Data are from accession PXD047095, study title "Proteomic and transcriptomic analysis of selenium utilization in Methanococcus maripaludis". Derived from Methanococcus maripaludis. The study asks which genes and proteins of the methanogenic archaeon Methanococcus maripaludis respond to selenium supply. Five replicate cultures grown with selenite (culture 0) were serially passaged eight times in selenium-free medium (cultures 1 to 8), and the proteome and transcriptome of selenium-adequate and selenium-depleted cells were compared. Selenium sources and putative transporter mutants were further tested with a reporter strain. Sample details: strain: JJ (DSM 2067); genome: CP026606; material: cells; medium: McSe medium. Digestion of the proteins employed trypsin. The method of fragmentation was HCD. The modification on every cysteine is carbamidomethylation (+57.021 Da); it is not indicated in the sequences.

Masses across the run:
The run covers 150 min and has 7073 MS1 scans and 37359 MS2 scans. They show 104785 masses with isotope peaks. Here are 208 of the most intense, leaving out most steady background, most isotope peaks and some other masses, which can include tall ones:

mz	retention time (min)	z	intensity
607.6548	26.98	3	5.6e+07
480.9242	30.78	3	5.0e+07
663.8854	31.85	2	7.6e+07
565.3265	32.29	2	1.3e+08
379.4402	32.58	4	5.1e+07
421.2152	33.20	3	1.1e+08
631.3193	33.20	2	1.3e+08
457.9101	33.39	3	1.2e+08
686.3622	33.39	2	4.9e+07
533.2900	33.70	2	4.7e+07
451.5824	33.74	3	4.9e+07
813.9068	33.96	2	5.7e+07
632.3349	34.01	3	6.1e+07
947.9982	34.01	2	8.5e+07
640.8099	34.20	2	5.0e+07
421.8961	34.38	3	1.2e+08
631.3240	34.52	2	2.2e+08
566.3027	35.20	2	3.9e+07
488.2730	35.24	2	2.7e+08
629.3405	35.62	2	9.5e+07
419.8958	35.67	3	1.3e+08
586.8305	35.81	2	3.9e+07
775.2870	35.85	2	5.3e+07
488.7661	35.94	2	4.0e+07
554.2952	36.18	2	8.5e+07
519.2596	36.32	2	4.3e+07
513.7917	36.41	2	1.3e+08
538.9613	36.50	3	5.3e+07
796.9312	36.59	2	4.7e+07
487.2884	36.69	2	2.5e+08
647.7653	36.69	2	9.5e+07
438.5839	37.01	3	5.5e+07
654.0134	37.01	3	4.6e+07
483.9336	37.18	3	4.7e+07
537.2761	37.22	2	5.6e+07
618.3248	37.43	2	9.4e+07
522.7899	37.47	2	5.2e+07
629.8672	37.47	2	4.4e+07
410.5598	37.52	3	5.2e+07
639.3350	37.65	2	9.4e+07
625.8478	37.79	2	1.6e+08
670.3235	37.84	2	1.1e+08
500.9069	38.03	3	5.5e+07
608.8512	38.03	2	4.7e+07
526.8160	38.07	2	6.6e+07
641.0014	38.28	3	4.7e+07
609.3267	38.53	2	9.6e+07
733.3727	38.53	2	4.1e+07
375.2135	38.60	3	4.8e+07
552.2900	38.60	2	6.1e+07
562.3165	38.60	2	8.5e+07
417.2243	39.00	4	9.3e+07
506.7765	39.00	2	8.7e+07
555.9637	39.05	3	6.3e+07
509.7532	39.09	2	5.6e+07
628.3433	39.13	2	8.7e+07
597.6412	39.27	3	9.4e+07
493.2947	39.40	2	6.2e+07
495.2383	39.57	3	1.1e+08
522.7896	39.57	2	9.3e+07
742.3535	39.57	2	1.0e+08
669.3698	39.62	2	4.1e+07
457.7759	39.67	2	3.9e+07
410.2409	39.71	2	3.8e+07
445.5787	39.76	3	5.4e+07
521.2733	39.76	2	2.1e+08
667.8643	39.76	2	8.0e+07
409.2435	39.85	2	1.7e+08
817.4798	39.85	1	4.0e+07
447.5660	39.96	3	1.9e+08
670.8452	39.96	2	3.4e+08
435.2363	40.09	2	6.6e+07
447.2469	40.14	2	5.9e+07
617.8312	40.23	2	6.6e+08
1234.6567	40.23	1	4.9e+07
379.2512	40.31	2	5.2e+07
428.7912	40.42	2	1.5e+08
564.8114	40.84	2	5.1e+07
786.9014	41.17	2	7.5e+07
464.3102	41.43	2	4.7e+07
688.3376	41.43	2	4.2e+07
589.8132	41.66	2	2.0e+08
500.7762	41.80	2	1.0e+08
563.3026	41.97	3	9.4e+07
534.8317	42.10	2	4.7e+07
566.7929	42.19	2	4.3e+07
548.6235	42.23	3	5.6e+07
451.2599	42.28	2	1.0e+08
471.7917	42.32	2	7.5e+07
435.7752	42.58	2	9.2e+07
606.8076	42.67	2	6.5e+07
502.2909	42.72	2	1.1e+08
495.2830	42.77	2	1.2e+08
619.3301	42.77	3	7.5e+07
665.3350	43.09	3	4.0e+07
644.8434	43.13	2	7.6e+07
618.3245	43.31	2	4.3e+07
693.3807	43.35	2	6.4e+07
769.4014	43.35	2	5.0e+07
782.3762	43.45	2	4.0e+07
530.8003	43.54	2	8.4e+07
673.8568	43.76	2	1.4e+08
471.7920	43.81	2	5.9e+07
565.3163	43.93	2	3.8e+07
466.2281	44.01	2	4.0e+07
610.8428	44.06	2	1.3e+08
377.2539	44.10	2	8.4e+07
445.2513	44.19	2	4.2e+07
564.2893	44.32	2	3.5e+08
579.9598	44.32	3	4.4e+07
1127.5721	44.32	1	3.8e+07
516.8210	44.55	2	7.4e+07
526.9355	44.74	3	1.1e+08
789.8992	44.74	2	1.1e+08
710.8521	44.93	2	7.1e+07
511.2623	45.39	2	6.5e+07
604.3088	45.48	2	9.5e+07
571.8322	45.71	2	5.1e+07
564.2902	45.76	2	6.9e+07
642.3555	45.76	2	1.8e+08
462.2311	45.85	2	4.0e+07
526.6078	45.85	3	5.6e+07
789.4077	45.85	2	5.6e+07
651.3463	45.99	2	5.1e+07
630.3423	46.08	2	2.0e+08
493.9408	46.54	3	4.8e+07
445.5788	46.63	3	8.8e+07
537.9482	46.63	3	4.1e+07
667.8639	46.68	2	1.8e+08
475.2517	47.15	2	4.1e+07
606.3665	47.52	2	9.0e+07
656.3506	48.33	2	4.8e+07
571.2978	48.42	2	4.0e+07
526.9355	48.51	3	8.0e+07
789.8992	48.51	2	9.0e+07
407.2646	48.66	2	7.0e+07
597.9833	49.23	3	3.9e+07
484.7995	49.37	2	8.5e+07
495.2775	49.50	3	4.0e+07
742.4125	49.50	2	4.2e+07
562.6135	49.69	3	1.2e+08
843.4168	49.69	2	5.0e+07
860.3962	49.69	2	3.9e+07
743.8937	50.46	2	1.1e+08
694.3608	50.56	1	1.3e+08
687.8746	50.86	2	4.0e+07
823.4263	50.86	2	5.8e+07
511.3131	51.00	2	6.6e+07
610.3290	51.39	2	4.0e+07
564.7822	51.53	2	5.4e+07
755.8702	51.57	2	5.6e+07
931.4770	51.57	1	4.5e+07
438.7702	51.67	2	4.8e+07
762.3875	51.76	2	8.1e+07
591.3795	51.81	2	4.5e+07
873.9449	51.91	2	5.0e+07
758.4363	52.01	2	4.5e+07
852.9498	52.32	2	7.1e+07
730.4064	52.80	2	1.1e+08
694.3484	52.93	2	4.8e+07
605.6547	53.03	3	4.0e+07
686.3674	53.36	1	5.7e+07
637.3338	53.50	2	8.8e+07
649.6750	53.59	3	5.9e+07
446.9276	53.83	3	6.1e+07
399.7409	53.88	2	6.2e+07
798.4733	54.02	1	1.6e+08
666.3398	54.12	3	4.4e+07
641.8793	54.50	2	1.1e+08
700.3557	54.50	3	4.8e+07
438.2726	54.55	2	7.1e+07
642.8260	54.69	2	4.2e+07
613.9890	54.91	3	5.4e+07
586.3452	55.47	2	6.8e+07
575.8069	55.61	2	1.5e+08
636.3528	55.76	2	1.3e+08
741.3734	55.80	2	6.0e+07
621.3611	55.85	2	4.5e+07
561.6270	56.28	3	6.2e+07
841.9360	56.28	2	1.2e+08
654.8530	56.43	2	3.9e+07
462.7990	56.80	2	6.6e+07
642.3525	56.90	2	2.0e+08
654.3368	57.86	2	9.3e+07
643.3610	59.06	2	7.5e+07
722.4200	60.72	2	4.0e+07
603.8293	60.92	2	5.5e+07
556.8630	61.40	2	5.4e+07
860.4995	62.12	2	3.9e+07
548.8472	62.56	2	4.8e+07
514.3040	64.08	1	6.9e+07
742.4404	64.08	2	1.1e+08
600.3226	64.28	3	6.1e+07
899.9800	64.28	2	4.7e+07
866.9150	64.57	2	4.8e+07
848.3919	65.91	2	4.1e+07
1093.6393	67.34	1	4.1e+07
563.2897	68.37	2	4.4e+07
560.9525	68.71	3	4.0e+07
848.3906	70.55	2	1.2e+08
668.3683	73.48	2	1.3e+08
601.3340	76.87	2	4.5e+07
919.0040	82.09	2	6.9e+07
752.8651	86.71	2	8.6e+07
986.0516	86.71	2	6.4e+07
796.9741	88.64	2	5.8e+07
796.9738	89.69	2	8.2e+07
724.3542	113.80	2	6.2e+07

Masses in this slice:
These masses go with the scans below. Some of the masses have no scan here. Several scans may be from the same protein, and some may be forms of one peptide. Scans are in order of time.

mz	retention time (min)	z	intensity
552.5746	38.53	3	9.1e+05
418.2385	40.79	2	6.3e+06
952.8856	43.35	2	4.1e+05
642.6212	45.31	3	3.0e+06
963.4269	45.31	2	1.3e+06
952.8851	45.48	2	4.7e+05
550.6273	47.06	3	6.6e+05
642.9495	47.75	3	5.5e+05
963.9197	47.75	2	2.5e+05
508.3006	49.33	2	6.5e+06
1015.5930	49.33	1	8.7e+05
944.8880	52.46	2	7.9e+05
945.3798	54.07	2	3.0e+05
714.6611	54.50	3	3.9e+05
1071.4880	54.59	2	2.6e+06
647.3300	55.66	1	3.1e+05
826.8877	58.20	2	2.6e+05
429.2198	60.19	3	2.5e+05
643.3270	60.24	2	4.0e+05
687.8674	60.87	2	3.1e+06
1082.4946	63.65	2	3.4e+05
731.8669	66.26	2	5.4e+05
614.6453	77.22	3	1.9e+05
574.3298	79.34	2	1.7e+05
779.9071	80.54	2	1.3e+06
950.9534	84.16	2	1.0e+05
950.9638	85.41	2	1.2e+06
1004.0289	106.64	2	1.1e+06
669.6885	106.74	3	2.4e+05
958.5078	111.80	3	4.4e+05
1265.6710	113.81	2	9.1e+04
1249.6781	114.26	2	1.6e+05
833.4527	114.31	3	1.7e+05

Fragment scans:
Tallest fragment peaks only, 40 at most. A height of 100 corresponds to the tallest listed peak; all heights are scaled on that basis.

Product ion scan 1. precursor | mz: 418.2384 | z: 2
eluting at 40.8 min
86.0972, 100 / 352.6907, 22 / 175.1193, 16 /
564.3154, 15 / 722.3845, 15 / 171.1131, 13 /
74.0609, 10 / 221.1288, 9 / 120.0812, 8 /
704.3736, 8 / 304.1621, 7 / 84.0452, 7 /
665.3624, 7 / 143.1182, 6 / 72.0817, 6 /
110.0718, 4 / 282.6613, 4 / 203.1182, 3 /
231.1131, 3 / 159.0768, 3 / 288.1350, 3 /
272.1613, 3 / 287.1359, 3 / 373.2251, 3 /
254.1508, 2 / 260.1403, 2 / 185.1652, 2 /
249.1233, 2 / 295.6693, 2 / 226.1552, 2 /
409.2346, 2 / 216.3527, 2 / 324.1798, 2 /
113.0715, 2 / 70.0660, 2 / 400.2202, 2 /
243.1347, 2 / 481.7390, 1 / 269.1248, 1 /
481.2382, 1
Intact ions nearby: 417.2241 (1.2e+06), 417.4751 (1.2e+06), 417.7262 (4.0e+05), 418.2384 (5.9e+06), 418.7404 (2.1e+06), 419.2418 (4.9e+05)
Possible sequences:
1. LGTFIER [very high]
Annotated peaks:
74.0609 → imm. T
84.0452 → imm. E-H2O
86.0972 → imm. L/I
120.0812 → imm. F
143.1182 → a2
159.0768 → GT internal
171.1131 → b2
175.1193 → y1
221.1288 → TF-CO internal
231.1131 → TF-H2O internal
243.1347 → IE internal
249.1233 → TF internal
254.1508 → b3-H2O
272.1613 → b3
282.6613 → y4^2
287.1359 → y2-NH3
304.1621 → y2
324.1798 → y5-H2O^2
352.6907 → y6-H2O^2
400.2202 → y3-NH3
409.2346 → precursor-H2O^2
564.3154 → y4
665.3624 → y5
704.3736 → y6-H2O
722.3845 → y6

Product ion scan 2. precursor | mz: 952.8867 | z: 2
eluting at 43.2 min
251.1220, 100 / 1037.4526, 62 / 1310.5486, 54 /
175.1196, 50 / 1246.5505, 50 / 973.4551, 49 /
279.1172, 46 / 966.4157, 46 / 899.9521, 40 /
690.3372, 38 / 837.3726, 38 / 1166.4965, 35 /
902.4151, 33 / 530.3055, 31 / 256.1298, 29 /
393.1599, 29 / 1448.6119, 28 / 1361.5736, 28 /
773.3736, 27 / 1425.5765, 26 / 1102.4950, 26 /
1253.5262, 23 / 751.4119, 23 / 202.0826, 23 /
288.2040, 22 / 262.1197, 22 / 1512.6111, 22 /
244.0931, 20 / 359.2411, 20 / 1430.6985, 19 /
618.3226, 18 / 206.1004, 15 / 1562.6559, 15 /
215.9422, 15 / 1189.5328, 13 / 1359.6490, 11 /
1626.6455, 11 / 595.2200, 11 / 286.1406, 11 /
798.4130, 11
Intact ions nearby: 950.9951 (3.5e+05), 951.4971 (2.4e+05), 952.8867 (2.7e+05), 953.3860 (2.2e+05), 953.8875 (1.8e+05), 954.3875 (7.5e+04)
Possible sequences:
1. MFNSDGSEAEM(+15.99)CGNAIR [very high]
Annotated peaks:
175.1196 → y1
202.0826 → NS internal
251.1220 → a2
262.1197 → FN internal
279.1172 → b2
288.2040 → y2
359.2411 → y3
393.1599 → b3
530.3055 → y5
595.2200 → b5
690.3372 → y6
773.3736 → y7-CH4SO
837.3726 → y7
902.4151 → y8-CH4SO
966.4157 → y8
973.4551 → y9-CH4SO
1037.4526 → y9
1102.4950 → y10-CH4SO
1166.4965 → y10
1189.5328 → y11-CH4SO
1246.5505 → y12-CH4SO
1253.5262 → y11
1310.5486 → y12
1361.5736 → y13-CH4SO
1425.5765 → y13
1448.6119 → y14-CH4SO
1512.6111 → y14
1562.6559 → y15-CH4SO
1626.6455 → y15

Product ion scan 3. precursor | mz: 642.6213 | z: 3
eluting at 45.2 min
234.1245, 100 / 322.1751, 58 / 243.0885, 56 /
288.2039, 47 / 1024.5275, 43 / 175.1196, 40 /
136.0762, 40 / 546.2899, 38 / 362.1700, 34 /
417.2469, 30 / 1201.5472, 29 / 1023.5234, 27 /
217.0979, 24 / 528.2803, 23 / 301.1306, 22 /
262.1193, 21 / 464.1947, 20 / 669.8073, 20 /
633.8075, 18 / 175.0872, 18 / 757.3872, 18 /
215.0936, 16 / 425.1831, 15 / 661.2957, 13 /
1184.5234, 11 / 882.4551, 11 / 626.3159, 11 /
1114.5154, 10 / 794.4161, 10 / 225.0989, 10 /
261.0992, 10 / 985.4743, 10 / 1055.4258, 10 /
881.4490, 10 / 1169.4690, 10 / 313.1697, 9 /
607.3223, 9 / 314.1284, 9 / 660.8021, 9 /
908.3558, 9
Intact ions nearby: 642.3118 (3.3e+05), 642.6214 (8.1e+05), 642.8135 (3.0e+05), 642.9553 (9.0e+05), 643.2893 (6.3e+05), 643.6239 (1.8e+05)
Possible sequences:
1. NFYYHSENNNPEELR [very high]
Annotated peaks:
136.0762 → imm. Y
175.1196 → y1
225.0989 → HS internal
234.1245 → a2
262.1193 → b2
288.2039 → y2
301.1306 → YH internal
313.1697 → y5-H2O^2
322.1751 → y5^2
417.2469 → y3
425.1831 → b3
464.1947 → YYH internal
528.2803 → y4-H2O
546.2899 → y4
626.3159 → y5-NH3
660.8021 → y11-H2O^2
661.2957 → y11-NH3^2
669.8073 → y11^2
757.3872 → y6
985.4743 → y8
1055.4258 → b8
1114.5154 → y9
1169.4690 → b9
1184.5234 → y10-NH3
1201.5472 → y10

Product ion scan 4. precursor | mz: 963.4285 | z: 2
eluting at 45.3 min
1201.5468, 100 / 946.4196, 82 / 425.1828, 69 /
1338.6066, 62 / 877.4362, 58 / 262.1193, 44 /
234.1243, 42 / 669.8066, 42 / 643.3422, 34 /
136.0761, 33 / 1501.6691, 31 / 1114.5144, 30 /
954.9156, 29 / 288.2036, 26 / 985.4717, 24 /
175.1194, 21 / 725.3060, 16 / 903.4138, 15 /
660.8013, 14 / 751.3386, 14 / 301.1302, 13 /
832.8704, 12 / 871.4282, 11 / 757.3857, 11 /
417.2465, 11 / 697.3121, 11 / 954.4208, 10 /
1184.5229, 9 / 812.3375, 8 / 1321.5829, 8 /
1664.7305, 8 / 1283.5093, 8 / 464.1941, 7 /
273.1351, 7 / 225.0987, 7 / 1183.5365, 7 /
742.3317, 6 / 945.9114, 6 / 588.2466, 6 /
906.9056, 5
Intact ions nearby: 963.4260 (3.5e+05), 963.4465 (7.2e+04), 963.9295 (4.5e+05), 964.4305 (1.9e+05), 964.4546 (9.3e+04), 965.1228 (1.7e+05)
Same neutral mass as scan 3, at another charge and at about the same time. Shared peaks include scan 3's y1, y2, y3, y6, y8, y9, y10 and y11^2.
Possible sequences:
1. NFYYHSENNNPEELR [very high]
Annotated peaks:
136.0761 → imm. Y
175.1194 → y1
225.0987 → HS internal
234.1243 → a2
262.1193 → b2
273.1351 → YH-CO internal
288.2036 → y2
301.1302 → YH internal
417.2465 → y3
425.1828 → b3
464.1941 → YYH internal
588.2466 → b4
643.3422 → y5
660.8013 → y11-H2O^2
669.8066 → y11^2
697.3121 → a5
725.3060 → b5
742.3317 → y12-H2O^2
751.3386 → y12^2
757.3857 → y6
812.3375 → b6
832.8704 → y13^2
871.4282 → y7
954.4208 → precursor-H2O^2
954.9156 → precursor-NH3^2
985.4717 → y8
1114.5144 → y9
1183.5365 → y10-H2O
1184.5229 → y10-NH3
1201.5468 → y10
1283.5093 → b10
1321.5829 → y11-NH3
1338.6066 → y11
1501.6691 → y12
1664.7305 → y13

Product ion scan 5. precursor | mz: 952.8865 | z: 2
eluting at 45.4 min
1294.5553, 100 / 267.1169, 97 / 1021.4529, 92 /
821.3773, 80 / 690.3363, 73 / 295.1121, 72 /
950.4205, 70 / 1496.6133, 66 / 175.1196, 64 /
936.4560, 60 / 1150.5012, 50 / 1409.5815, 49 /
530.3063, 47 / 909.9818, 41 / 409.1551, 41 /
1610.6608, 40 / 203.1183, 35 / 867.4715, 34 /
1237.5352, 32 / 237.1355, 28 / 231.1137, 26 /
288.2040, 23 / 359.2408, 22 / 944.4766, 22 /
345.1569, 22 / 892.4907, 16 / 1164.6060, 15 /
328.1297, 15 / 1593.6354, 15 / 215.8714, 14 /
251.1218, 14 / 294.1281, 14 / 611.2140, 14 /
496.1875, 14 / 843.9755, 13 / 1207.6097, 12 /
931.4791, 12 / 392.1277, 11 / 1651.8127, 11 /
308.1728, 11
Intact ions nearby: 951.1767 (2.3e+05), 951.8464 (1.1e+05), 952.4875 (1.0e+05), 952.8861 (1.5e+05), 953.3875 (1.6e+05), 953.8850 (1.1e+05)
Same precursor as scan 2, but 2 min later. A modification may sit on another residue here, which would move the fragments between the two sites. The peaks in common include scan 2's y1, y2, y3, y5 and y6.
Possible sequences:
1. M(+15.99)FNSDGSEAEMCGNAIR [very high]
Annotated peaks:
175.1196 → y1
231.1137 → b2-CH4SO
267.1169 → a2
288.2040 → y2
295.1121 → b2
345.1569 → b3-CH4SO
359.2408 → y3
392.1277 → b3-NH3
409.1551 → b3
496.1875 → b4
530.3063 → y5
611.2140 → b5
690.3363 → y6
821.3773 → y7
950.4205 → y8
1021.4529 → y9
1150.5012 → y10
1237.5352 → y11
1294.5553 → y12
1409.5815 → y13
1496.6133 → y14
1593.6354 → y15-NH3
1610.6608 → y15

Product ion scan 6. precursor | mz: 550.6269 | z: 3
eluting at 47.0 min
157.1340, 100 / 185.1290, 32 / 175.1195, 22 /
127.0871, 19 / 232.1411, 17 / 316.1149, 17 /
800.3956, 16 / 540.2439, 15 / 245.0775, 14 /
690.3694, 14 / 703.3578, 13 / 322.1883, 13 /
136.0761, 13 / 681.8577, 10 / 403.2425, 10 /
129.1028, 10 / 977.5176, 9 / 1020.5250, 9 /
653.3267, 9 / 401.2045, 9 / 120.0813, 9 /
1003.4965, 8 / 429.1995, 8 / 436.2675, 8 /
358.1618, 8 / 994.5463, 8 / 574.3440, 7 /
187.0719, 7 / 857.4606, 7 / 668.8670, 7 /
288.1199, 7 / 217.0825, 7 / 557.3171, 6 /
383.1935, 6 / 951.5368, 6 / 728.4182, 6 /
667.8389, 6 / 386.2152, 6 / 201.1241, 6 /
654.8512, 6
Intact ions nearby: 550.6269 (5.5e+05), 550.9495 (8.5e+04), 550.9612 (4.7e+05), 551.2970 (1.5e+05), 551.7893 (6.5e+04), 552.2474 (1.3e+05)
Possible sequences:
1. IENPNEISKFVSDR isolated at M+2 [low]
2. DKVKELTGNEMDIR isolated at M+2 [very low]
Different peptides fit this precursor.
Annotated peaks for the leading candidate:
120.0813 → imm. F
175.1195 → y1
703.3578 → y12^2
951.5368 → y8

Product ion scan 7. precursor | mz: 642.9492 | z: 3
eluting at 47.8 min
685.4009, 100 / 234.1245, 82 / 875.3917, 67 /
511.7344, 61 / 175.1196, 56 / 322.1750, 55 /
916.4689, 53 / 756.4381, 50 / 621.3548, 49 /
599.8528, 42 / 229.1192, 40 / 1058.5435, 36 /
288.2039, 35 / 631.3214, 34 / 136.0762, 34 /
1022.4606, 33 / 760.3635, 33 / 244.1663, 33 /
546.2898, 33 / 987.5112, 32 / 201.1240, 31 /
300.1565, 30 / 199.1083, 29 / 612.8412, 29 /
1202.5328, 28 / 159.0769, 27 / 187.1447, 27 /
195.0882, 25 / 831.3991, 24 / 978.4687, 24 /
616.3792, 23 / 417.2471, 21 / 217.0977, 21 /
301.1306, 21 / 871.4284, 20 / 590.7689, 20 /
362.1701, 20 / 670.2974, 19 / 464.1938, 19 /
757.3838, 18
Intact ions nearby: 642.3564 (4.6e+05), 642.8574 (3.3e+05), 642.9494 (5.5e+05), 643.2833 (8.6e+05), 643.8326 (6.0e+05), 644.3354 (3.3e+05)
Relative to scan 4, this peptide measures about 0.98 Da heavier. Recurring here: scan 4's y1, y2, y3, y6 and y7. Shifted by that mass, divided by the ion's charge: scan 4's y10 to 1202.5328, y11^2 to 670.2974.
Possible sequences:
1. NFYYHSEN(+0.98)NNPEELR [high]
Annotated peaks:
136.0762 → imm. Y
175.1196 → y1
234.1245 → a2
288.2039 → y2
322.1750 → y5^2
417.2471 → y3
464.1938 → YYH internal
546.2898 → y4
670.2974 → y11^2
757.3838 → y6
871.4284 → y7
1202.5328 → y10

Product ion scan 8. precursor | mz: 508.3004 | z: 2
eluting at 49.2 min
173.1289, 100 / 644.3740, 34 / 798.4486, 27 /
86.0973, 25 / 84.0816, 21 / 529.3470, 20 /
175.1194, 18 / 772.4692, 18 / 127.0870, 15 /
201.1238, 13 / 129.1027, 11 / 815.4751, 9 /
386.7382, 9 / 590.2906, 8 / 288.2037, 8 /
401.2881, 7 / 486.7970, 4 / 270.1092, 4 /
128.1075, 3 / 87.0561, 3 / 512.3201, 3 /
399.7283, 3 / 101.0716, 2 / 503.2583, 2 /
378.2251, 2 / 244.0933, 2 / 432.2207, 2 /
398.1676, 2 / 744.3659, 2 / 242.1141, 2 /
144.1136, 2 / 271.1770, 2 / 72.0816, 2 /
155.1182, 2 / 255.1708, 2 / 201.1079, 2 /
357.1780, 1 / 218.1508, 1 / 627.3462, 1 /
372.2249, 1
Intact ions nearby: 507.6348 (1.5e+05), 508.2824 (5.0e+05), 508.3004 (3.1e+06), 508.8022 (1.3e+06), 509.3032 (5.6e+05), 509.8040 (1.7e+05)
Possible sequences:
1. SIK(+43.01)DQIIR [high]
Annotated peaks:
86.0973 → imm. L/I
101.0716 → imm. Q
173.1289 → a2
175.1194 → y1
201.1238 → b2
244.0933 → DQ internal
271.1770 → y2-NH3
288.2037 → y2
357.1780 → DQI internal
372.2249 → b3
399.7283 → y6-NH3^2
401.2881 → y3
512.3201 → y4-NH3
529.3470 → y4
627.3462 → y5-NH3
644.3740 → y5
798.4486 → y6-NH3
815.4751 → y6

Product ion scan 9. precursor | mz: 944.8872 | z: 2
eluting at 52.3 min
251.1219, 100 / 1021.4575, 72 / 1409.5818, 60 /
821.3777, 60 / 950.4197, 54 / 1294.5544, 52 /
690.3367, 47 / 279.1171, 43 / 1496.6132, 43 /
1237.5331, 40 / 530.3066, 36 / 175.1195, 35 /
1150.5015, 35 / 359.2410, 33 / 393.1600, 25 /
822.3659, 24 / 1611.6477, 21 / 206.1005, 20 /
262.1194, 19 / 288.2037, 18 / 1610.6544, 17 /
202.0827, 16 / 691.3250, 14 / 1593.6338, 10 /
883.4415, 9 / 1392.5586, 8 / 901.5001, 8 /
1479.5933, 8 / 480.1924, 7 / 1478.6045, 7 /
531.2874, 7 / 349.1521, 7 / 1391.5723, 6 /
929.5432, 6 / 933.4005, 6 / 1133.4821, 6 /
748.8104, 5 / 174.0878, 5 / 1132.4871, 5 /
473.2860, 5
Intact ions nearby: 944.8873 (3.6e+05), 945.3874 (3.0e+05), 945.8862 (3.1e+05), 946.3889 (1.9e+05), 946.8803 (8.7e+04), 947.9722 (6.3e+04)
Compared with scan 5, the neutral mass is about 16.00 Da lighter. Shared peaks include scan 5's y8, y9, y10, y11, y12, y13, y14 and y15. Shifted by that mass: that scan's b2 to 279.1171, b3 to 393.1600, b4 to 480.1924.
Possible sequences:
1. MFNSDGSEAEMCGNAIR [very high]
Annotated peaks:
174.0878 → NS-CO internal
175.1195 → y1
202.0827 → NS internal
251.1219 → a2
262.1194 → FN internal
279.1171 → b2
288.2037 → y2
349.1521 → FNS internal
359.2410 → y3
393.1600 → b3
473.2860 → y4
480.1924 → b4
530.3066 → y5
690.3367 → y6
748.8104 → y14^2
821.3777 → y7
933.4005 → y8-NH3
950.4197 → y8
1021.4575 → y9
1132.4871 → y10-H2O
1133.4821 → y10-NH3
1150.5015 → y10
1237.5331 → y11
1294.5544 → y12
1391.5723 → y13-H2O
1392.5586 → y13-NH3
1409.5818 → y13
1478.6045 → y14-H2O
1479.5933 → y14-NH3
1496.6132 → y14
1593.6338 → y15-NH3
1610.6544 → y15
1611.6477 → y15 iso1

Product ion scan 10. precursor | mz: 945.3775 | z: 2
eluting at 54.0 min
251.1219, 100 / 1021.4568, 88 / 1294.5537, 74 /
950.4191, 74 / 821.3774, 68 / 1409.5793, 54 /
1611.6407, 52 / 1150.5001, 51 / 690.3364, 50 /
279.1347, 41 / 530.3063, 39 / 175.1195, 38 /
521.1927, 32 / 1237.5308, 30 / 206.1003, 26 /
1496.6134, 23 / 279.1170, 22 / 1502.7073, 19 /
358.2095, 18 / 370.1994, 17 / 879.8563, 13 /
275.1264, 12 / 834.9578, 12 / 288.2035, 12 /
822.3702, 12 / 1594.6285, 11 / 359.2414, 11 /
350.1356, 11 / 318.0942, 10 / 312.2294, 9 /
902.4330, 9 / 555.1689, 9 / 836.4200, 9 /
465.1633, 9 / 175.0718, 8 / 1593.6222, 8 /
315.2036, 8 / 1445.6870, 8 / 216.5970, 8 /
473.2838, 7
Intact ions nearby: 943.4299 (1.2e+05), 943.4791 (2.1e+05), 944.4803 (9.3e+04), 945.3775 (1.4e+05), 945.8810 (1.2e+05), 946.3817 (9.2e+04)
Compared with scan 9, the neutral mass is about 0.98 Da heavier. Recurring here: scan 9's y7, y8, y9, y10, y11, y12, y13 and y14. Shifted by that mass: scan 9's y15 to 1611.6407.
Possible sequences:
1. MFN(+0.98)SDGSEAEMCGNAIR [very high]
Annotated peaks:
175.1195 → y1
251.1219 → a2
279.1170 → b2
288.2035 → y2
318.0942 → N(+0.98)SD internal
350.1356 → FN(+0.98)S internal
359.2414 → y3
465.1633 → FN(+0.98)SD internal
473.2838 → y4
530.3063 → y5
690.3364 → y6
821.3774 → y7
879.8563 → y16^2
950.4191 → y8
1021.4568 → y9
1150.5001 → y10
1237.5308 → y11
1294.5537 → y12
1409.5793 → y13
1496.6134 → y14
1593.6222 → y15-H2O
1594.6285 → y15-H2O iso1
1611.6407 → y15

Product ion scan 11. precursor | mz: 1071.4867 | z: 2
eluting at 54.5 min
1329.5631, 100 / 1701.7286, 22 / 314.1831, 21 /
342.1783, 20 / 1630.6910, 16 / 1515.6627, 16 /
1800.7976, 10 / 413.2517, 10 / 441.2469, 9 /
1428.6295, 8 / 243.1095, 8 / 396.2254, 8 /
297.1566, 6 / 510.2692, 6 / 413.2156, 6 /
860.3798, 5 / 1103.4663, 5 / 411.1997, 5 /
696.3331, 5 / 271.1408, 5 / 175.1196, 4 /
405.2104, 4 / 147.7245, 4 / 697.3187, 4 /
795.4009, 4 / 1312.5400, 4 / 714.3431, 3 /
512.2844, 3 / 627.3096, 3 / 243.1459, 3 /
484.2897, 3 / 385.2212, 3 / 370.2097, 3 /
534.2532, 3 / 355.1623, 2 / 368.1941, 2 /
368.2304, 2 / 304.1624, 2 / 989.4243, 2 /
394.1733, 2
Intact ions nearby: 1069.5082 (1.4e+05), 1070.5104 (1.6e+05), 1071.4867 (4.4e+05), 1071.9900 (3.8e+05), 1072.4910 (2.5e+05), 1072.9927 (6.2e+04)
Possible sequences:
1. AGGGVVADSVPENEYYETER [very high]
Annotated peaks:
175.1196 → y1
243.1095 → b4
271.1408 → GGGV internal
304.1624 → y2
314.1831 → a5
342.1783 → b5
405.2104 → y3
413.2517 → a6
441.2469 → b6
484.2897 → a7
512.2844 → b7
534.2532 → y4
627.3096 → b8
696.3331 → b9-H2O
697.3187 → y5
714.3431 → b9
795.4009 → b10-H2O
860.3798 → y6
989.4243 → y7
1103.4663 → y8
1312.5400 → y10-NH3
1329.5631 → y10
1428.6295 → y11
1515.6627 → y12
1630.6910 → y13
1701.7286 → y14
1800.7976 → y15

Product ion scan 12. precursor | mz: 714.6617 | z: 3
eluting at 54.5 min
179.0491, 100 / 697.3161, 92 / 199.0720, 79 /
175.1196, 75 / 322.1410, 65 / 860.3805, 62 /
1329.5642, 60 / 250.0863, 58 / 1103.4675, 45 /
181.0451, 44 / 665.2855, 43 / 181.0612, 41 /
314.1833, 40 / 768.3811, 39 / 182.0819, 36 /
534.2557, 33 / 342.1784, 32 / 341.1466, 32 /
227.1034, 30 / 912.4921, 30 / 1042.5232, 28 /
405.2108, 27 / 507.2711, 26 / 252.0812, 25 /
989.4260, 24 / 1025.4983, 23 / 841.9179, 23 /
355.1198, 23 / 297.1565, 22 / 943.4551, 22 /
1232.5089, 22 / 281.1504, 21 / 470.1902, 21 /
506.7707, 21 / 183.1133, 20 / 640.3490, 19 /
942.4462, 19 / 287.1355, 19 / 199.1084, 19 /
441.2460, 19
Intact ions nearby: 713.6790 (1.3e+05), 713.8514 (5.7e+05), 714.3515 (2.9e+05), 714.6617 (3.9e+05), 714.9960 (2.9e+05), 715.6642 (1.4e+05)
Same neutral mass as scan 11, at another charge and at about the same time. Shared peaks include scan 11's y1, y3, y4, y5, y6, y7, y8 and y10.
Possible sequences:
1. AGGGVVADSVPENEYYETER [very high]
Annotated peaks:
175.1196 → y1
287.1355 → y2-NH3
314.1833 → a5
341.1466 → PEN internal
342.1784 → b5
405.2108 → y3
441.2460 → b6
470.1902 → PENE internal
534.2557 → y4
665.2855 → y10^2
697.3161 → y5
860.3805 → y6
989.4260 → y7
1103.4675 → y8
1232.5089 → y9
1329.5642 → y10

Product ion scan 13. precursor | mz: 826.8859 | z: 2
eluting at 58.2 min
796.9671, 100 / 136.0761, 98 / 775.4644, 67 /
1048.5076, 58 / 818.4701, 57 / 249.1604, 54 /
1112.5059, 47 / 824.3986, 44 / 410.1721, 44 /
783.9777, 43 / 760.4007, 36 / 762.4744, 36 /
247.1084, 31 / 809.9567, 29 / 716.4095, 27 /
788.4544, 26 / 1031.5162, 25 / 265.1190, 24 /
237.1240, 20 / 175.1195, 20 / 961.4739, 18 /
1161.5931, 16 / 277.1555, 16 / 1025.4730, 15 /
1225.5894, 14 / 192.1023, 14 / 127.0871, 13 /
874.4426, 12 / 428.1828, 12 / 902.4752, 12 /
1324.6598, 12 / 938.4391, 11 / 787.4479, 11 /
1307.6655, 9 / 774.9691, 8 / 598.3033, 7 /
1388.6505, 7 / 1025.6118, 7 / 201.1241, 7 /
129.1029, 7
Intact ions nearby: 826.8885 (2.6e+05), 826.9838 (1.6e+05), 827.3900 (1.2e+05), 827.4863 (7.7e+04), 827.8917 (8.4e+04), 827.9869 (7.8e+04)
Possible sequences:
1. YTYISSNPEYM(+15.99)LR [very high]
Annotated peaks:
136.0761 → imm. Y
175.1195 → y1
237.1240 → a2
247.1084 → b2-H2O
265.1190 → b2
410.1721 → b3-H2O
428.1828 → b3
598.3033 → y4
760.4007 → y6-CH4SO
824.3986 → y6
874.4426 → y7-CH4SO
938.4391 → y7
961.4739 → y8-CH4SO
1025.4730 → y8
1048.5076 → y9-CH4SO
1112.5059 → y9
1161.5931 → y10-CH4SO
1225.5894 → y10
1324.6598 → y11-CH4SO
1388.6505 → y11

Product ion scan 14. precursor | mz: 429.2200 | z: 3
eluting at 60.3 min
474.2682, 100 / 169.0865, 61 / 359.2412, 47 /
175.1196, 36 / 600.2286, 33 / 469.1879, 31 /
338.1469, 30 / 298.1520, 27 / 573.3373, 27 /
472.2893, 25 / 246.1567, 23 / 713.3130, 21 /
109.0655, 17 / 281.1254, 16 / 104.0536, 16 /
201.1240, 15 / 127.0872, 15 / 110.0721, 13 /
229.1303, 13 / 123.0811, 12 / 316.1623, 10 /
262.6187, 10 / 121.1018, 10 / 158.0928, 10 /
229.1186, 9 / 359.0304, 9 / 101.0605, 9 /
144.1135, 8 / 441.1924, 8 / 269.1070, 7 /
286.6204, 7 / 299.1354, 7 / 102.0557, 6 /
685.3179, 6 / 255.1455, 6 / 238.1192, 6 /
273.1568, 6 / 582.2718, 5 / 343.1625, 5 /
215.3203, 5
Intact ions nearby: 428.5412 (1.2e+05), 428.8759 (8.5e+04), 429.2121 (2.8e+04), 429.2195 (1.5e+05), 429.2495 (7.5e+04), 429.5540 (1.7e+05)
Possible sequences:
1. AEHMMLVDLAR [very high]
Annotated peaks:
102.0557 → imm. E
104.0536 → imm. M
110.0721 → imm. H
158.0928 → y1-NH3
175.1196 → y1
201.1240 → DL-CO internal
229.1186 → DL internal
229.1303 → y2-NH3
246.1567 → y2
269.1070 → HM internal
338.1469 → b3
359.2412 → y3
441.1924 → a4
469.1879 → b4
474.2682 → y4
573.3373 → y5
600.2286 → b5
685.3179 → a6
713.3130 → b6

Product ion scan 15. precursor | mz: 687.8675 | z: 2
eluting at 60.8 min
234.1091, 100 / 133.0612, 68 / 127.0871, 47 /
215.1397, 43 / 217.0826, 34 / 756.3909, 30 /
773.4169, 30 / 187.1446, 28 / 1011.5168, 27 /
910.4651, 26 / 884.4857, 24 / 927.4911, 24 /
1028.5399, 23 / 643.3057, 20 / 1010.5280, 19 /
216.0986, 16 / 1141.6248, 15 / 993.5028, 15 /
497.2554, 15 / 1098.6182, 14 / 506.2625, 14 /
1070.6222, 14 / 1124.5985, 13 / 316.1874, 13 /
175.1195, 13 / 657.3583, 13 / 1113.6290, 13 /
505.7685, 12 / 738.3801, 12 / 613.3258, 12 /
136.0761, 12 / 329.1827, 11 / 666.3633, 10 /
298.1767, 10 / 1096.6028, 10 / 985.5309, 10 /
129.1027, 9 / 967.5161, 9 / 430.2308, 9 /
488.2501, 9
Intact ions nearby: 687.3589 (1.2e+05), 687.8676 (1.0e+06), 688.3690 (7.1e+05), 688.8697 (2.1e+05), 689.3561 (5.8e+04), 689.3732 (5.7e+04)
Possible sequences:
1. ELRDELK(+43.01)TLTN [high]
Annotated peaks:
133.0612 → y1
215.1397 → a2
216.0986 → y2-H2O
217.0826 → y2-NH3
234.1091 → y2
298.1767 → TLT-H2O internal
316.1874 → TLT internal
329.1827 → y3-H2O
430.2308 → y4-H2O
505.7685 → b8-H2O^2
506.2625 → b8-NH3^2
613.3258 → b10-NH3^2
643.3057 → b5
738.3801 → b6-H2O
756.3909 → b6
910.4651 → b7-NH3
927.4911 → b7
1010.5280 → b8-H2O
1011.5168 → b8-NH3
1028.5399 → b8
1113.6290 → a9
1124.5985 → b9-NH3
1141.6248 → b9

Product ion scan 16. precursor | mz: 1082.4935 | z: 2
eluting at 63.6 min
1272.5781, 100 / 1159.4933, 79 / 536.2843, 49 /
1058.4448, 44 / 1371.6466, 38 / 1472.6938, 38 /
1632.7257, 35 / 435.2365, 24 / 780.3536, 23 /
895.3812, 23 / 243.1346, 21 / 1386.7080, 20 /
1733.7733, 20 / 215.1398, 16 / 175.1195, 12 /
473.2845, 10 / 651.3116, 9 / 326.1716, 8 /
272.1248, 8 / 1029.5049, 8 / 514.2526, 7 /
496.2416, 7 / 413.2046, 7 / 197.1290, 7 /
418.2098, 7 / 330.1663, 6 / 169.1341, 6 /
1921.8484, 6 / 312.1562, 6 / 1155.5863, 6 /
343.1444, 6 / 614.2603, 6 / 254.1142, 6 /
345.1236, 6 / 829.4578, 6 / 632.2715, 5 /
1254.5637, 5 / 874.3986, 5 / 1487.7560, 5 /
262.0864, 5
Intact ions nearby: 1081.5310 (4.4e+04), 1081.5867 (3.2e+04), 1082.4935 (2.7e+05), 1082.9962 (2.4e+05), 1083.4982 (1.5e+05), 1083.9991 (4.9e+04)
Possible sequences:
1. LESTTCTVLTYDEDTPYR [very high]
Annotated peaks:
175.1195 → y1
215.1398 → a2
243.1346 → b2
262.0864 → TC internal
312.1562 → b3-H2O
330.1663 → b3
413.2046 → b4-H2O
418.2098 → y3-NH3
435.2365 → y3
514.2526 → b5-H2O
536.2843 → y4
651.3116 → y5
780.3536 → y6
874.3986 → b8-H2O
895.3812 → y7
1058.4448 → y8
1159.4933 → y9
1254.5637 → y10-H2O
1272.5781 → y10
1371.6466 → y11
1472.6938 → y12
1632.7257 → y13
1733.7733 → y14
1921.8484 → y16

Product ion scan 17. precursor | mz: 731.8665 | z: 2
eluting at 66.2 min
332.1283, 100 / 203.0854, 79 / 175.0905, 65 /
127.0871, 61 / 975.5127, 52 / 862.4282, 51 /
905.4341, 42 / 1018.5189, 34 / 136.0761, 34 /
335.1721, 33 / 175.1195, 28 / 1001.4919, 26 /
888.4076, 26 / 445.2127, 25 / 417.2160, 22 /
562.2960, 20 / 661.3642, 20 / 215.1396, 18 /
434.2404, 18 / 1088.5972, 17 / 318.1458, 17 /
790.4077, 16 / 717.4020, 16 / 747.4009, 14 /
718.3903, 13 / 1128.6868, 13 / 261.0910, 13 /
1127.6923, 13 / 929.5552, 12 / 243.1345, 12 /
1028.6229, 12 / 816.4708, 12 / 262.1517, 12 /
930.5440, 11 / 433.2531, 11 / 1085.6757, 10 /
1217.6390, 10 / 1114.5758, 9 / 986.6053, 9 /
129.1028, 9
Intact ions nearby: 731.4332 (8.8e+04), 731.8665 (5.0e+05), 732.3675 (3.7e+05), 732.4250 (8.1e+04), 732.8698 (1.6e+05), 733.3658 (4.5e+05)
Possible sequences:
1. AMEIIDEVEK(+43.01)SR [high]
Annotated peaks:
175.0905 → a2
175.1195 → y1
203.0854 → b2
215.1396 → EI-CO internal
243.1345 → EI internal
261.0910 → ME internal
262.1517 → y2
332.1283 → b3
417.2160 → a4
433.2531 → y3
445.2127 → b4
562.2960 → y4
661.3642 → y5
790.4077 → y6
888.4076 → y7-NH3
905.4341 → y7
1001.4919 → y8-NH3
1018.5189 → y8
1114.5758 → y9-NH3

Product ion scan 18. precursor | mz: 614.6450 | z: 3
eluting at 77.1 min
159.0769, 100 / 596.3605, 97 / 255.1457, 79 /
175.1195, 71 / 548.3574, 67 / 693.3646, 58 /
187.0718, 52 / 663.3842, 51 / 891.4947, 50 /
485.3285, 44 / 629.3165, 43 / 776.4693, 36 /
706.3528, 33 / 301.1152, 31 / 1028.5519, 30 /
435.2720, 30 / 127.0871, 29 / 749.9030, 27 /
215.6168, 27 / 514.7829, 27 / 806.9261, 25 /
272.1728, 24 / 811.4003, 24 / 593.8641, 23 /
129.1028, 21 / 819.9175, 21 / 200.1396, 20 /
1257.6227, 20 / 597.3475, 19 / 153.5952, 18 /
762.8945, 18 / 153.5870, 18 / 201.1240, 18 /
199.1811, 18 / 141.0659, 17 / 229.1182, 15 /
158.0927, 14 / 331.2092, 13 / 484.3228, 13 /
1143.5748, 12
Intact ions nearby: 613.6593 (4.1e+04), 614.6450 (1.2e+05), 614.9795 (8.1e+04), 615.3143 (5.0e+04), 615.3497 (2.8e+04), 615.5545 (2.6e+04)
Possible sequences:
1. DANLK(+43.01)NDHDIDIFLR [low]
2. (+43.01)-DANLKNDHDIDIFLR [very low]
The peaks do not settle the modification site.
Annotated peaks for the leading candidate:
158.0927 → y1-NH3
159.0769 → a2
175.1195 → y1
187.0718 → b2
201.1240 → DI-CO internal
229.1182 → DI internal
301.1152 → b3
435.2720 → y3
514.7829 → y8^2
548.3574 → y4
629.3165 → y10^2
663.3842 → y5
706.3528 → y11-NH3^2
762.8945 → y12-NH3^2
776.4693 → y6
819.9175 → y13-NH3^2
891.4947 → y7
1028.5519 → y8
1143.5748 → y9
1257.6227 → y10

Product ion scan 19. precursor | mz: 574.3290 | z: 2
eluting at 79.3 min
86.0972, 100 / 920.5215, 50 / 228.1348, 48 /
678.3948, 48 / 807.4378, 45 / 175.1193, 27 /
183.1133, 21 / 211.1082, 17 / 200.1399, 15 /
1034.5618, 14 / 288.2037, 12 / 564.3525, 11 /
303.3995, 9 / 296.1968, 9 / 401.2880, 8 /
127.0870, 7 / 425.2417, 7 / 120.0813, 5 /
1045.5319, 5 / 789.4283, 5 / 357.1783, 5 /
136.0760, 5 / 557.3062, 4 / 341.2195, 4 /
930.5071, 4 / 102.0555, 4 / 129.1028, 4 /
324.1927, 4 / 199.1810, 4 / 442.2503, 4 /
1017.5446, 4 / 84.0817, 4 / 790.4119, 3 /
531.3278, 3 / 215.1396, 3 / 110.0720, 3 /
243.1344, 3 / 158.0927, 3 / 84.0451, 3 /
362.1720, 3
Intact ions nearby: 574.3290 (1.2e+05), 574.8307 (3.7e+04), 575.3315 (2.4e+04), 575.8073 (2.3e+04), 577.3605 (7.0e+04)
Possible sequences:
1. LNLENYILR [very high]
Annotated peaks:
84.0451 → imm. E-H2O
86.0972 → imm. L/I
102.0555 → imm. E
136.0760 → imm. Y
158.0927 → y1-NH3
175.1193 → y1
200.1399 → a2
211.1082 → b2-NH3
215.1396 → LE-CO internal
228.1348 → b2
243.1344 → LE internal
288.2037 → y2
324.1927 → b3-NH3
341.2195 → b3
357.1783 → NLE internal
401.2880 → y3
564.3525 → y4
678.3948 → y5
789.4283 → y6-H2O
790.4119 → y6-NH3
807.4378 → y6
920.5215 → y7
1017.5446 → y8-NH3
1034.5618 → y8

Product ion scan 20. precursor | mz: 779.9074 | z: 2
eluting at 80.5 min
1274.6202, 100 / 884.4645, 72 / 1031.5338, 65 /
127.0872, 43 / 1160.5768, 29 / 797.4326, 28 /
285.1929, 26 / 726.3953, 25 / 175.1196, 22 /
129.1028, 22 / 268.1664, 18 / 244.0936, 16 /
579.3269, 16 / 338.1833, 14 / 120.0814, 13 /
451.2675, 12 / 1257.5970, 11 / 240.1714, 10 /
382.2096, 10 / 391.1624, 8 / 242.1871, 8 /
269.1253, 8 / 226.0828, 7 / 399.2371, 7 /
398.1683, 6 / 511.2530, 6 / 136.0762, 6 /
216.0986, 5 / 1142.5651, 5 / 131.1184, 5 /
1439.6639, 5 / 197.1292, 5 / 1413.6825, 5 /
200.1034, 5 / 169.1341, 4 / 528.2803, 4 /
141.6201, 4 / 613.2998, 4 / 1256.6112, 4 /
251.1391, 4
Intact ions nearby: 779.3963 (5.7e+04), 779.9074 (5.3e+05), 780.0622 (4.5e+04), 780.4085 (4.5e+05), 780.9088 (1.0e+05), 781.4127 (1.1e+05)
Possible sequences:
1. LK(+43.01)NEFSAFQLYR [high]
Annotated peaks:
120.0814 → imm. F
136.0762 → imm. Y
175.1196 → y1
216.0986 → NE-CO internal
226.0828 → NE-H2O internal
244.0936 → NE internal
268.1664 → b2-NH3
285.1929 → b2
338.1833 → y2
382.2096 → b3-NH3
391.1624 → NEF internal
399.2371 → b3
451.2675 → y3
511.2530 → b4-NH3
528.2803 → b4
579.3269 → y4
726.3953 → y5
797.4326 → y6
884.4645 → y7
1031.5338 → y8
1142.5651 → y9-H2O
1160.5768 → y9
1256.6112 → y10-H2O
1257.5970 → y10-NH3
1274.6202 → y10

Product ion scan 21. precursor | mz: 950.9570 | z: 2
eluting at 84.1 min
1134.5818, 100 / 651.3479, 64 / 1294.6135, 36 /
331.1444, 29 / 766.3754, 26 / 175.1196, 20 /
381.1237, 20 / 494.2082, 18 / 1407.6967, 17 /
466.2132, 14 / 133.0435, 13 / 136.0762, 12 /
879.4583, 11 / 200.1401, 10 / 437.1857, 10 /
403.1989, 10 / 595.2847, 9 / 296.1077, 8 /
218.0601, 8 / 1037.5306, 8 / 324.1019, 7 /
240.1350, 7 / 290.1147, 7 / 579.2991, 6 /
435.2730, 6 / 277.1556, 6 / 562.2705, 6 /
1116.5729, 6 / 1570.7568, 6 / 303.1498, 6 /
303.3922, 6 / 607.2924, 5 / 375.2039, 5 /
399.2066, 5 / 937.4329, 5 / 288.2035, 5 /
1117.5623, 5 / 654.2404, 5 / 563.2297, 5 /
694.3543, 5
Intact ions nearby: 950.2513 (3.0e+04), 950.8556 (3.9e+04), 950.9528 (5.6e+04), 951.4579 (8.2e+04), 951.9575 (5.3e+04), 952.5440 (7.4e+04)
Possible sequences:
1. IGCYLCPSALN(+0.98)SEFLR [very high]
Annotated peaks:
133.0435 → imm. C(cam)
136.0762 → imm. Y
175.1196 → y1
218.0601 → GC internal
277.1556 → YL internal
288.2035 → y2
296.1077 → CY-CO internal
303.1498 → a3
324.1019 → CY internal
331.1444 → b3
381.1237 → GCY internal
435.2730 → y3
437.1857 → CYL internal
466.2132 → a4
494.2082 → b4
579.2991 → a5
607.2924 → b5
651.3479 → y5
766.3754 → y6
879.4583 → y7
1037.5306 → y9
1116.5729 → y10-H2O
1117.5623 → y10-NH3
1134.5818 → y10
1294.6135 → y11
1407.6967 → y12
1570.7568 → y13

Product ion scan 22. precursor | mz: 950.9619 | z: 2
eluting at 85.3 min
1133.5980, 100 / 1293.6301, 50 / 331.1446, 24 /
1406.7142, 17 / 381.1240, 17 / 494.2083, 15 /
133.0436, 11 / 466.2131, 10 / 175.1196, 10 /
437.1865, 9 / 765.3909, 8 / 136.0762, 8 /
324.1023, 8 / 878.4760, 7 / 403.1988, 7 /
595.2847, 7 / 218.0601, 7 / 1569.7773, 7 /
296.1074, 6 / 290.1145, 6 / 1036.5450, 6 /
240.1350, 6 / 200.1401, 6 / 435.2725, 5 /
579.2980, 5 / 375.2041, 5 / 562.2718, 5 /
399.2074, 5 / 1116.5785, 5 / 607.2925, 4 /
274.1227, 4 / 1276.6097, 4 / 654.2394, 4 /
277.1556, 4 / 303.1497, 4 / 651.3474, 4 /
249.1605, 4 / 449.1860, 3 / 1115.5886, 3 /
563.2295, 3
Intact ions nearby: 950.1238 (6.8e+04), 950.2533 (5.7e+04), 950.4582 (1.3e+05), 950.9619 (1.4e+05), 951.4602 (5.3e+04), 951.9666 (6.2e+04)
Possible sequences:
1. IGCYLCPSALNSEFLR isolated at M+1 [very high]
Annotated peaks:
133.0436 → imm. C(cam)
136.0762 → imm. Y
175.1196 → y1
218.0601 → GC internal
249.1605 → YL-CO internal
274.1227 → LC internal
277.1556 → YL internal
296.1074 → CY-CO internal
303.1497 → a3
324.1023 → CY internal
331.1446 → b3
381.1240 → GCY internal
435.2725 → y3
437.1865 → CYL internal
466.2131 → a4
494.2083 → b4
579.2980 → a5
607.2925 → b5
651.3474 → y5
765.3909 → y6
878.4760 → y7
1036.5450 → y9
1115.5886 → y10-H2O
1116.5785 → y10-NH3
1133.5980 → y10
1276.6097 → y11-NH3
1293.6301 → y11
1406.7142 → y12
1569.7773 → y13

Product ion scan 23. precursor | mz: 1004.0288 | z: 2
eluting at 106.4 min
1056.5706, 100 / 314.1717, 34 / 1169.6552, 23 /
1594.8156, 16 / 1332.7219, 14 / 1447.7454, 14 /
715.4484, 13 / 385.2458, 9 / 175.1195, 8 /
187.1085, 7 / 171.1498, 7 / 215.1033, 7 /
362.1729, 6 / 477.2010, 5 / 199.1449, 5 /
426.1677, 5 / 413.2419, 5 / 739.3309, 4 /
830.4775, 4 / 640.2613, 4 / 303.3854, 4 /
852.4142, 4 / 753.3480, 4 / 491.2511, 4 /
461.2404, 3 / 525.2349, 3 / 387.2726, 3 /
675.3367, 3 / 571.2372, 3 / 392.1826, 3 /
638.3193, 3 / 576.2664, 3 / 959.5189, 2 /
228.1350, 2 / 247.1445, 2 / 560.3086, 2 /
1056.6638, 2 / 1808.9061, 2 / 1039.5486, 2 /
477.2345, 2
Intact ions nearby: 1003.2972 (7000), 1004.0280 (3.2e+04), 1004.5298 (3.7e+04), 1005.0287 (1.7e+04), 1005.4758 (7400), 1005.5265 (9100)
Possible sequences:
1. VVDVFDYLPEDTQVLVR [very high]
Annotated peaks:
171.1498 → a2
175.1195 → y1
187.1085 → VD-CO internal
199.1449 → b2
215.1033 → VD internal
228.1350 → QV internal
247.1445 → VF internal
314.1717 → b3
362.1729 → DVF internal
385.2458 → a4
387.2726 → y3
392.1826 → DYL internal
413.2419 → b4
426.1677 → FDY internal
461.2404 → VDVF internal
477.2010 → DVFD internal
525.2349 → VFDY internal
560.3086 → b5
571.2372 → PEDTQ internal
675.3367 → b6
715.4484 → y6
830.4775 → y7
959.5189 → y8
1039.5486 → y9-NH3
1056.5706 → y9
1169.6552 → y10
1332.7219 → y11
1447.7454 → y12
1594.8156 → y13
1808.9061 → y15

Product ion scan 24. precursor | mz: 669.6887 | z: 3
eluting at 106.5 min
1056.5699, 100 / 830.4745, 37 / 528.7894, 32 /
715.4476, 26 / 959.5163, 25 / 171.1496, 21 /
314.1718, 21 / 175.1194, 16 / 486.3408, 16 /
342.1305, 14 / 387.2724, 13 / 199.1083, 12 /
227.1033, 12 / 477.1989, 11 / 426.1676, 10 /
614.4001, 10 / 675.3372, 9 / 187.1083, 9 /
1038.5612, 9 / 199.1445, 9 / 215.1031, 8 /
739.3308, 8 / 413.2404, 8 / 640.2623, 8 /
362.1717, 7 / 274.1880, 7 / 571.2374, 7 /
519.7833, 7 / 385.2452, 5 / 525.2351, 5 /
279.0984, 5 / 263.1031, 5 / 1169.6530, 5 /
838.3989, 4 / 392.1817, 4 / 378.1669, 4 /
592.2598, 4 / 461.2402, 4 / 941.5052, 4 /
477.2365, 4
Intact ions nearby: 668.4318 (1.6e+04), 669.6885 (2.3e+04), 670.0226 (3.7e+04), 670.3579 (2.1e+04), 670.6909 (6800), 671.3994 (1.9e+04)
Same neutral mass as scan 23, in a different charge state and at about the same time. Shared peaks include scan 23's b6, y1, y3, y6, y7, y8, y9 and y10.
Possible sequences:
1. VVDVFDYLPEDTQVLVR [very high]
Annotated peaks:
171.1496 → a2
175.1194 → y1
187.1083 → VD-CO internal
199.1083 → PE-CO internal
199.1445 → b2
215.1031 → VD internal
227.1033 → PE internal
263.1031 → FD internal
274.1880 → y2
279.0984 → DY internal
314.1718 → b3
342.1305 → PED internal
362.1717 → DVF internal
385.2452 → a4
387.2724 → y3
392.1817 → DYL internal
413.2404 → b4
426.1676 → FDY internal
461.2402 → VDVF internal
477.1989 → DVFD internal
486.3408 → y4
519.7833 → y9-H2O^2
525.2351 → VFDY internal
528.7894 → y9^2
571.2374 → PEDTQ internal
614.4001 → y5
675.3372 → b6
715.4476 → y6
830.4745 → y7
838.3989 → b7
941.5052 → y8-H2O
959.5163 → y8
1038.5612 → y9-H2O
1056.5699 → y9
1169.6530 → y10

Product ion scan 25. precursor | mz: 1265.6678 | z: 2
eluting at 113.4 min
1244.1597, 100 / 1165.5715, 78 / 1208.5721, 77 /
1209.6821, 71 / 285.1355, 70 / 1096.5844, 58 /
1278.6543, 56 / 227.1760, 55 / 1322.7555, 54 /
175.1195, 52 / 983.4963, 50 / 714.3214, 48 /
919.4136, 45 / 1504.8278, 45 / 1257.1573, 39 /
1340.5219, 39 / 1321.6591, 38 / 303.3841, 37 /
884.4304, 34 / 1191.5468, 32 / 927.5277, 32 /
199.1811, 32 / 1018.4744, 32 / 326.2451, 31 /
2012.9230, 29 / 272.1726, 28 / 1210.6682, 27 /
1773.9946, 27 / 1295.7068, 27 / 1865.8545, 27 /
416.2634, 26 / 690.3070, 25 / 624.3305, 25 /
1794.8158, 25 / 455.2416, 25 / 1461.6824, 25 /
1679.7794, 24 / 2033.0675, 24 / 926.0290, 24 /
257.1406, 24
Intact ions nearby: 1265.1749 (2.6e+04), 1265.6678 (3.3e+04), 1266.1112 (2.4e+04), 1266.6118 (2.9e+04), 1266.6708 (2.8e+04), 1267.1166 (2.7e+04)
Possible sequences:
1. HFGIGSDGLVLILPSDVADFK(+43.01)MR [low]
Annotated peaks:
175.1195 → y1
199.1811 → LI-CO internal
227.1760 → LI internal
257.1406 → a2
285.1355 → b2
326.2451 → LVL internal
455.2416 → b4
624.3305 → y4
714.3214 → b7
884.4304 → b9
983.4963 → b10
1096.5844 → b11
1191.5468 → y10-NH3
1208.5721 → y10
1257.1573 → precursor-NH3^2
1321.6591 → y11
1322.7555 → b13

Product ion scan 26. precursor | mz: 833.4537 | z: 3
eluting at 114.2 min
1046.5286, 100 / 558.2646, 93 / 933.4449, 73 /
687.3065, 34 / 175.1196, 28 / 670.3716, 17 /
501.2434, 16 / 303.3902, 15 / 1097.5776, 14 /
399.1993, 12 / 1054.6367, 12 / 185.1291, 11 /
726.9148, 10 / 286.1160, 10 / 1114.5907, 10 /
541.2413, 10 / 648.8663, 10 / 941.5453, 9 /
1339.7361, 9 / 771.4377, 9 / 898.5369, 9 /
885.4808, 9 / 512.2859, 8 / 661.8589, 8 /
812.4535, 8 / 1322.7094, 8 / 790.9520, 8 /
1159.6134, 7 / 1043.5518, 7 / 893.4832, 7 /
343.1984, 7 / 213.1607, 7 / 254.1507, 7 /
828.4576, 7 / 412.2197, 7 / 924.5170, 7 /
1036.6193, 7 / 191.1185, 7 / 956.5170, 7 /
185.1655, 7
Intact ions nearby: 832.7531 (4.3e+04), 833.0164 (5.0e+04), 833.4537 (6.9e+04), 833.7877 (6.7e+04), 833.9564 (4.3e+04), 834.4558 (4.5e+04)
Possible sequences:
1. ALGTSLK(+43.01)NILGNNILVFEGPNDR [high]
Annotated peaks:
175.1196 → y1
185.1291 → b2
185.1655 → LV-CO internal
213.1607 → LV internal
286.1160 → GNN internal
343.1984 → b4
399.1993 → LGNN internal
412.2197 → b5-H2O
501.2434 → y4
541.2413 → y5-NH3
558.2646 → y5
661.8589 → b13-NH3^2
670.3716 → b13^2
687.3065 → y6
726.9148 → b14^2
828.4576 → b8
924.5170 → b9-NH3
933.4449 → y8
941.5453 → b9
1036.6193 → b10-H2O
1046.5286 → y9
1054.6367 → b10
1159.6134 → y10
1322.7094 → b13-NH3
1339.7361 → b13

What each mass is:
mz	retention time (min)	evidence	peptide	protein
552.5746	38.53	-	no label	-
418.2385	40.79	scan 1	LGTFIER	cca
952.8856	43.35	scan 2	MFNSDGSEAEM(+15.99)CGNAIR	dapF
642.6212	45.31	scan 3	NFYYHSENNNPEELR	trpE
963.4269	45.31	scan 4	NFYYHSENNNPEELR	trpE
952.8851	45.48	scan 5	M(+15.99)FNSDGSEAEMCGNAIR	dapF
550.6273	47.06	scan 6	IENPNEISKFVSDR isolated at M+2 (only a guess)	dapF, if the peptide is right
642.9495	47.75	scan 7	NFYYHSEN(+0.98)NNPEELR	trpE
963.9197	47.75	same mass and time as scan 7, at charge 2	NFYYHSEN(+0.98)NNPEELR	trpE
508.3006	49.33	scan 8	SIK(+43.01)DQIIR	Recombination protein F (A0A2L1CA95)
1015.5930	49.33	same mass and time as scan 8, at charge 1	SIK(+43.01)DQIIR	Recombination protein F (A0A2L1CA95)
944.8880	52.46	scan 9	MFNSDGSEAEMCGNAIR	dapF
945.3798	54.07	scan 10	MFN(+0.98)SDGSEAEMCGNAIR	dapF
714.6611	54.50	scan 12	AGGGVVADSVPENEYYETER	trpE
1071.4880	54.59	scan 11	AGGGVVADSVPENEYYETER	trpE
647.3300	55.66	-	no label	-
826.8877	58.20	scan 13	YTYISSNPEYM(+15.99)LR	trpE
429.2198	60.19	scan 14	AEHMMLVDLAR	trpE
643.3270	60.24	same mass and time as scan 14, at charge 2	AEHMMLVDLAR	trpE
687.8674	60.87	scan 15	ELRDELK(+43.01)TLTN	mptA
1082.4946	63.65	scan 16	LESTTCTVLTYDEDTPYR	Recombination protein F (A0A2L1CA95)
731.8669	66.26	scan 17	AMEIIDEVEK(+43.01)SR	trpE
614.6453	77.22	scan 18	DANLK(+43.01)NDHDIDIFLR (only a guess)	cca, if the peptide is right
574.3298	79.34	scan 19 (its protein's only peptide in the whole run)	LNLENYILR	MMP1236 (rests on one peptide)
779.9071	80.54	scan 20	LK(+43.01)NEFSAFQLYR	trpE
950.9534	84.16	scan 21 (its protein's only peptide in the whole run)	IGCYLCPSALN(+0.98)SEFLR	3'-phosphoadenosine 5'-phosphosulfate sulfotransferase (PAPS reductase)/FAD synthetase (A0A8T4H6V7) (rests on one peptide)
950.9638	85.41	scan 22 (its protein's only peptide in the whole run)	IGCYLCPSALNSEFLR isolated at M+1	3'-phosphoadenosine 5'-phosphosulfate sulfotransferase (PAPS reductase)/FAD synthetase (A0A8T4H6V7) (rests on one peptide)
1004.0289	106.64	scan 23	VVDVFDYLPEDTQVLVR	mptA
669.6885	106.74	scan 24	VVDVFDYLPEDTQVLVR	mptA
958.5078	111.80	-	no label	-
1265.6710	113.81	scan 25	HFGIGSDGLVLILPSDVADFK(+43.01)MR (only a guess)	dapF, if the peptide is right
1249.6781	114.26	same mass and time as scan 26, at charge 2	ALGTSLK(+43.01)NILGNNILVFEGPNDR	Recombination protein F (A0A2L1CA95)
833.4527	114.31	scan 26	ALGTSLK(+43.01)NILGNNILVFEGPNDR	Recombination protein F (A0A2L1CA95)

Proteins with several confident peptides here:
- Scans 3, 4, 7, 11, 12, 13, 14, 17 and 20: 6 peptides of Anthranilate synthase component 1 (trpE, A0A2L1CD11). These scans cover residues 38-50, 127-141, 201-212, 281-291, 355-366 and 402-421 of its 439 residues.
- Scans 8, 16 and 26: 3 peptides of Recombination protein F (MMJJ_08870, A0A2L1CA95). These scans cover residues 14-21, 277-294 and 405-427 of its 607 residues.
- Scans 15, 23 and 24: 2 peptides of GTP cyclohydrolase MptA (mptA, Q6M183). These scans cover residues 267-283 and 305-315 of its 315 residues.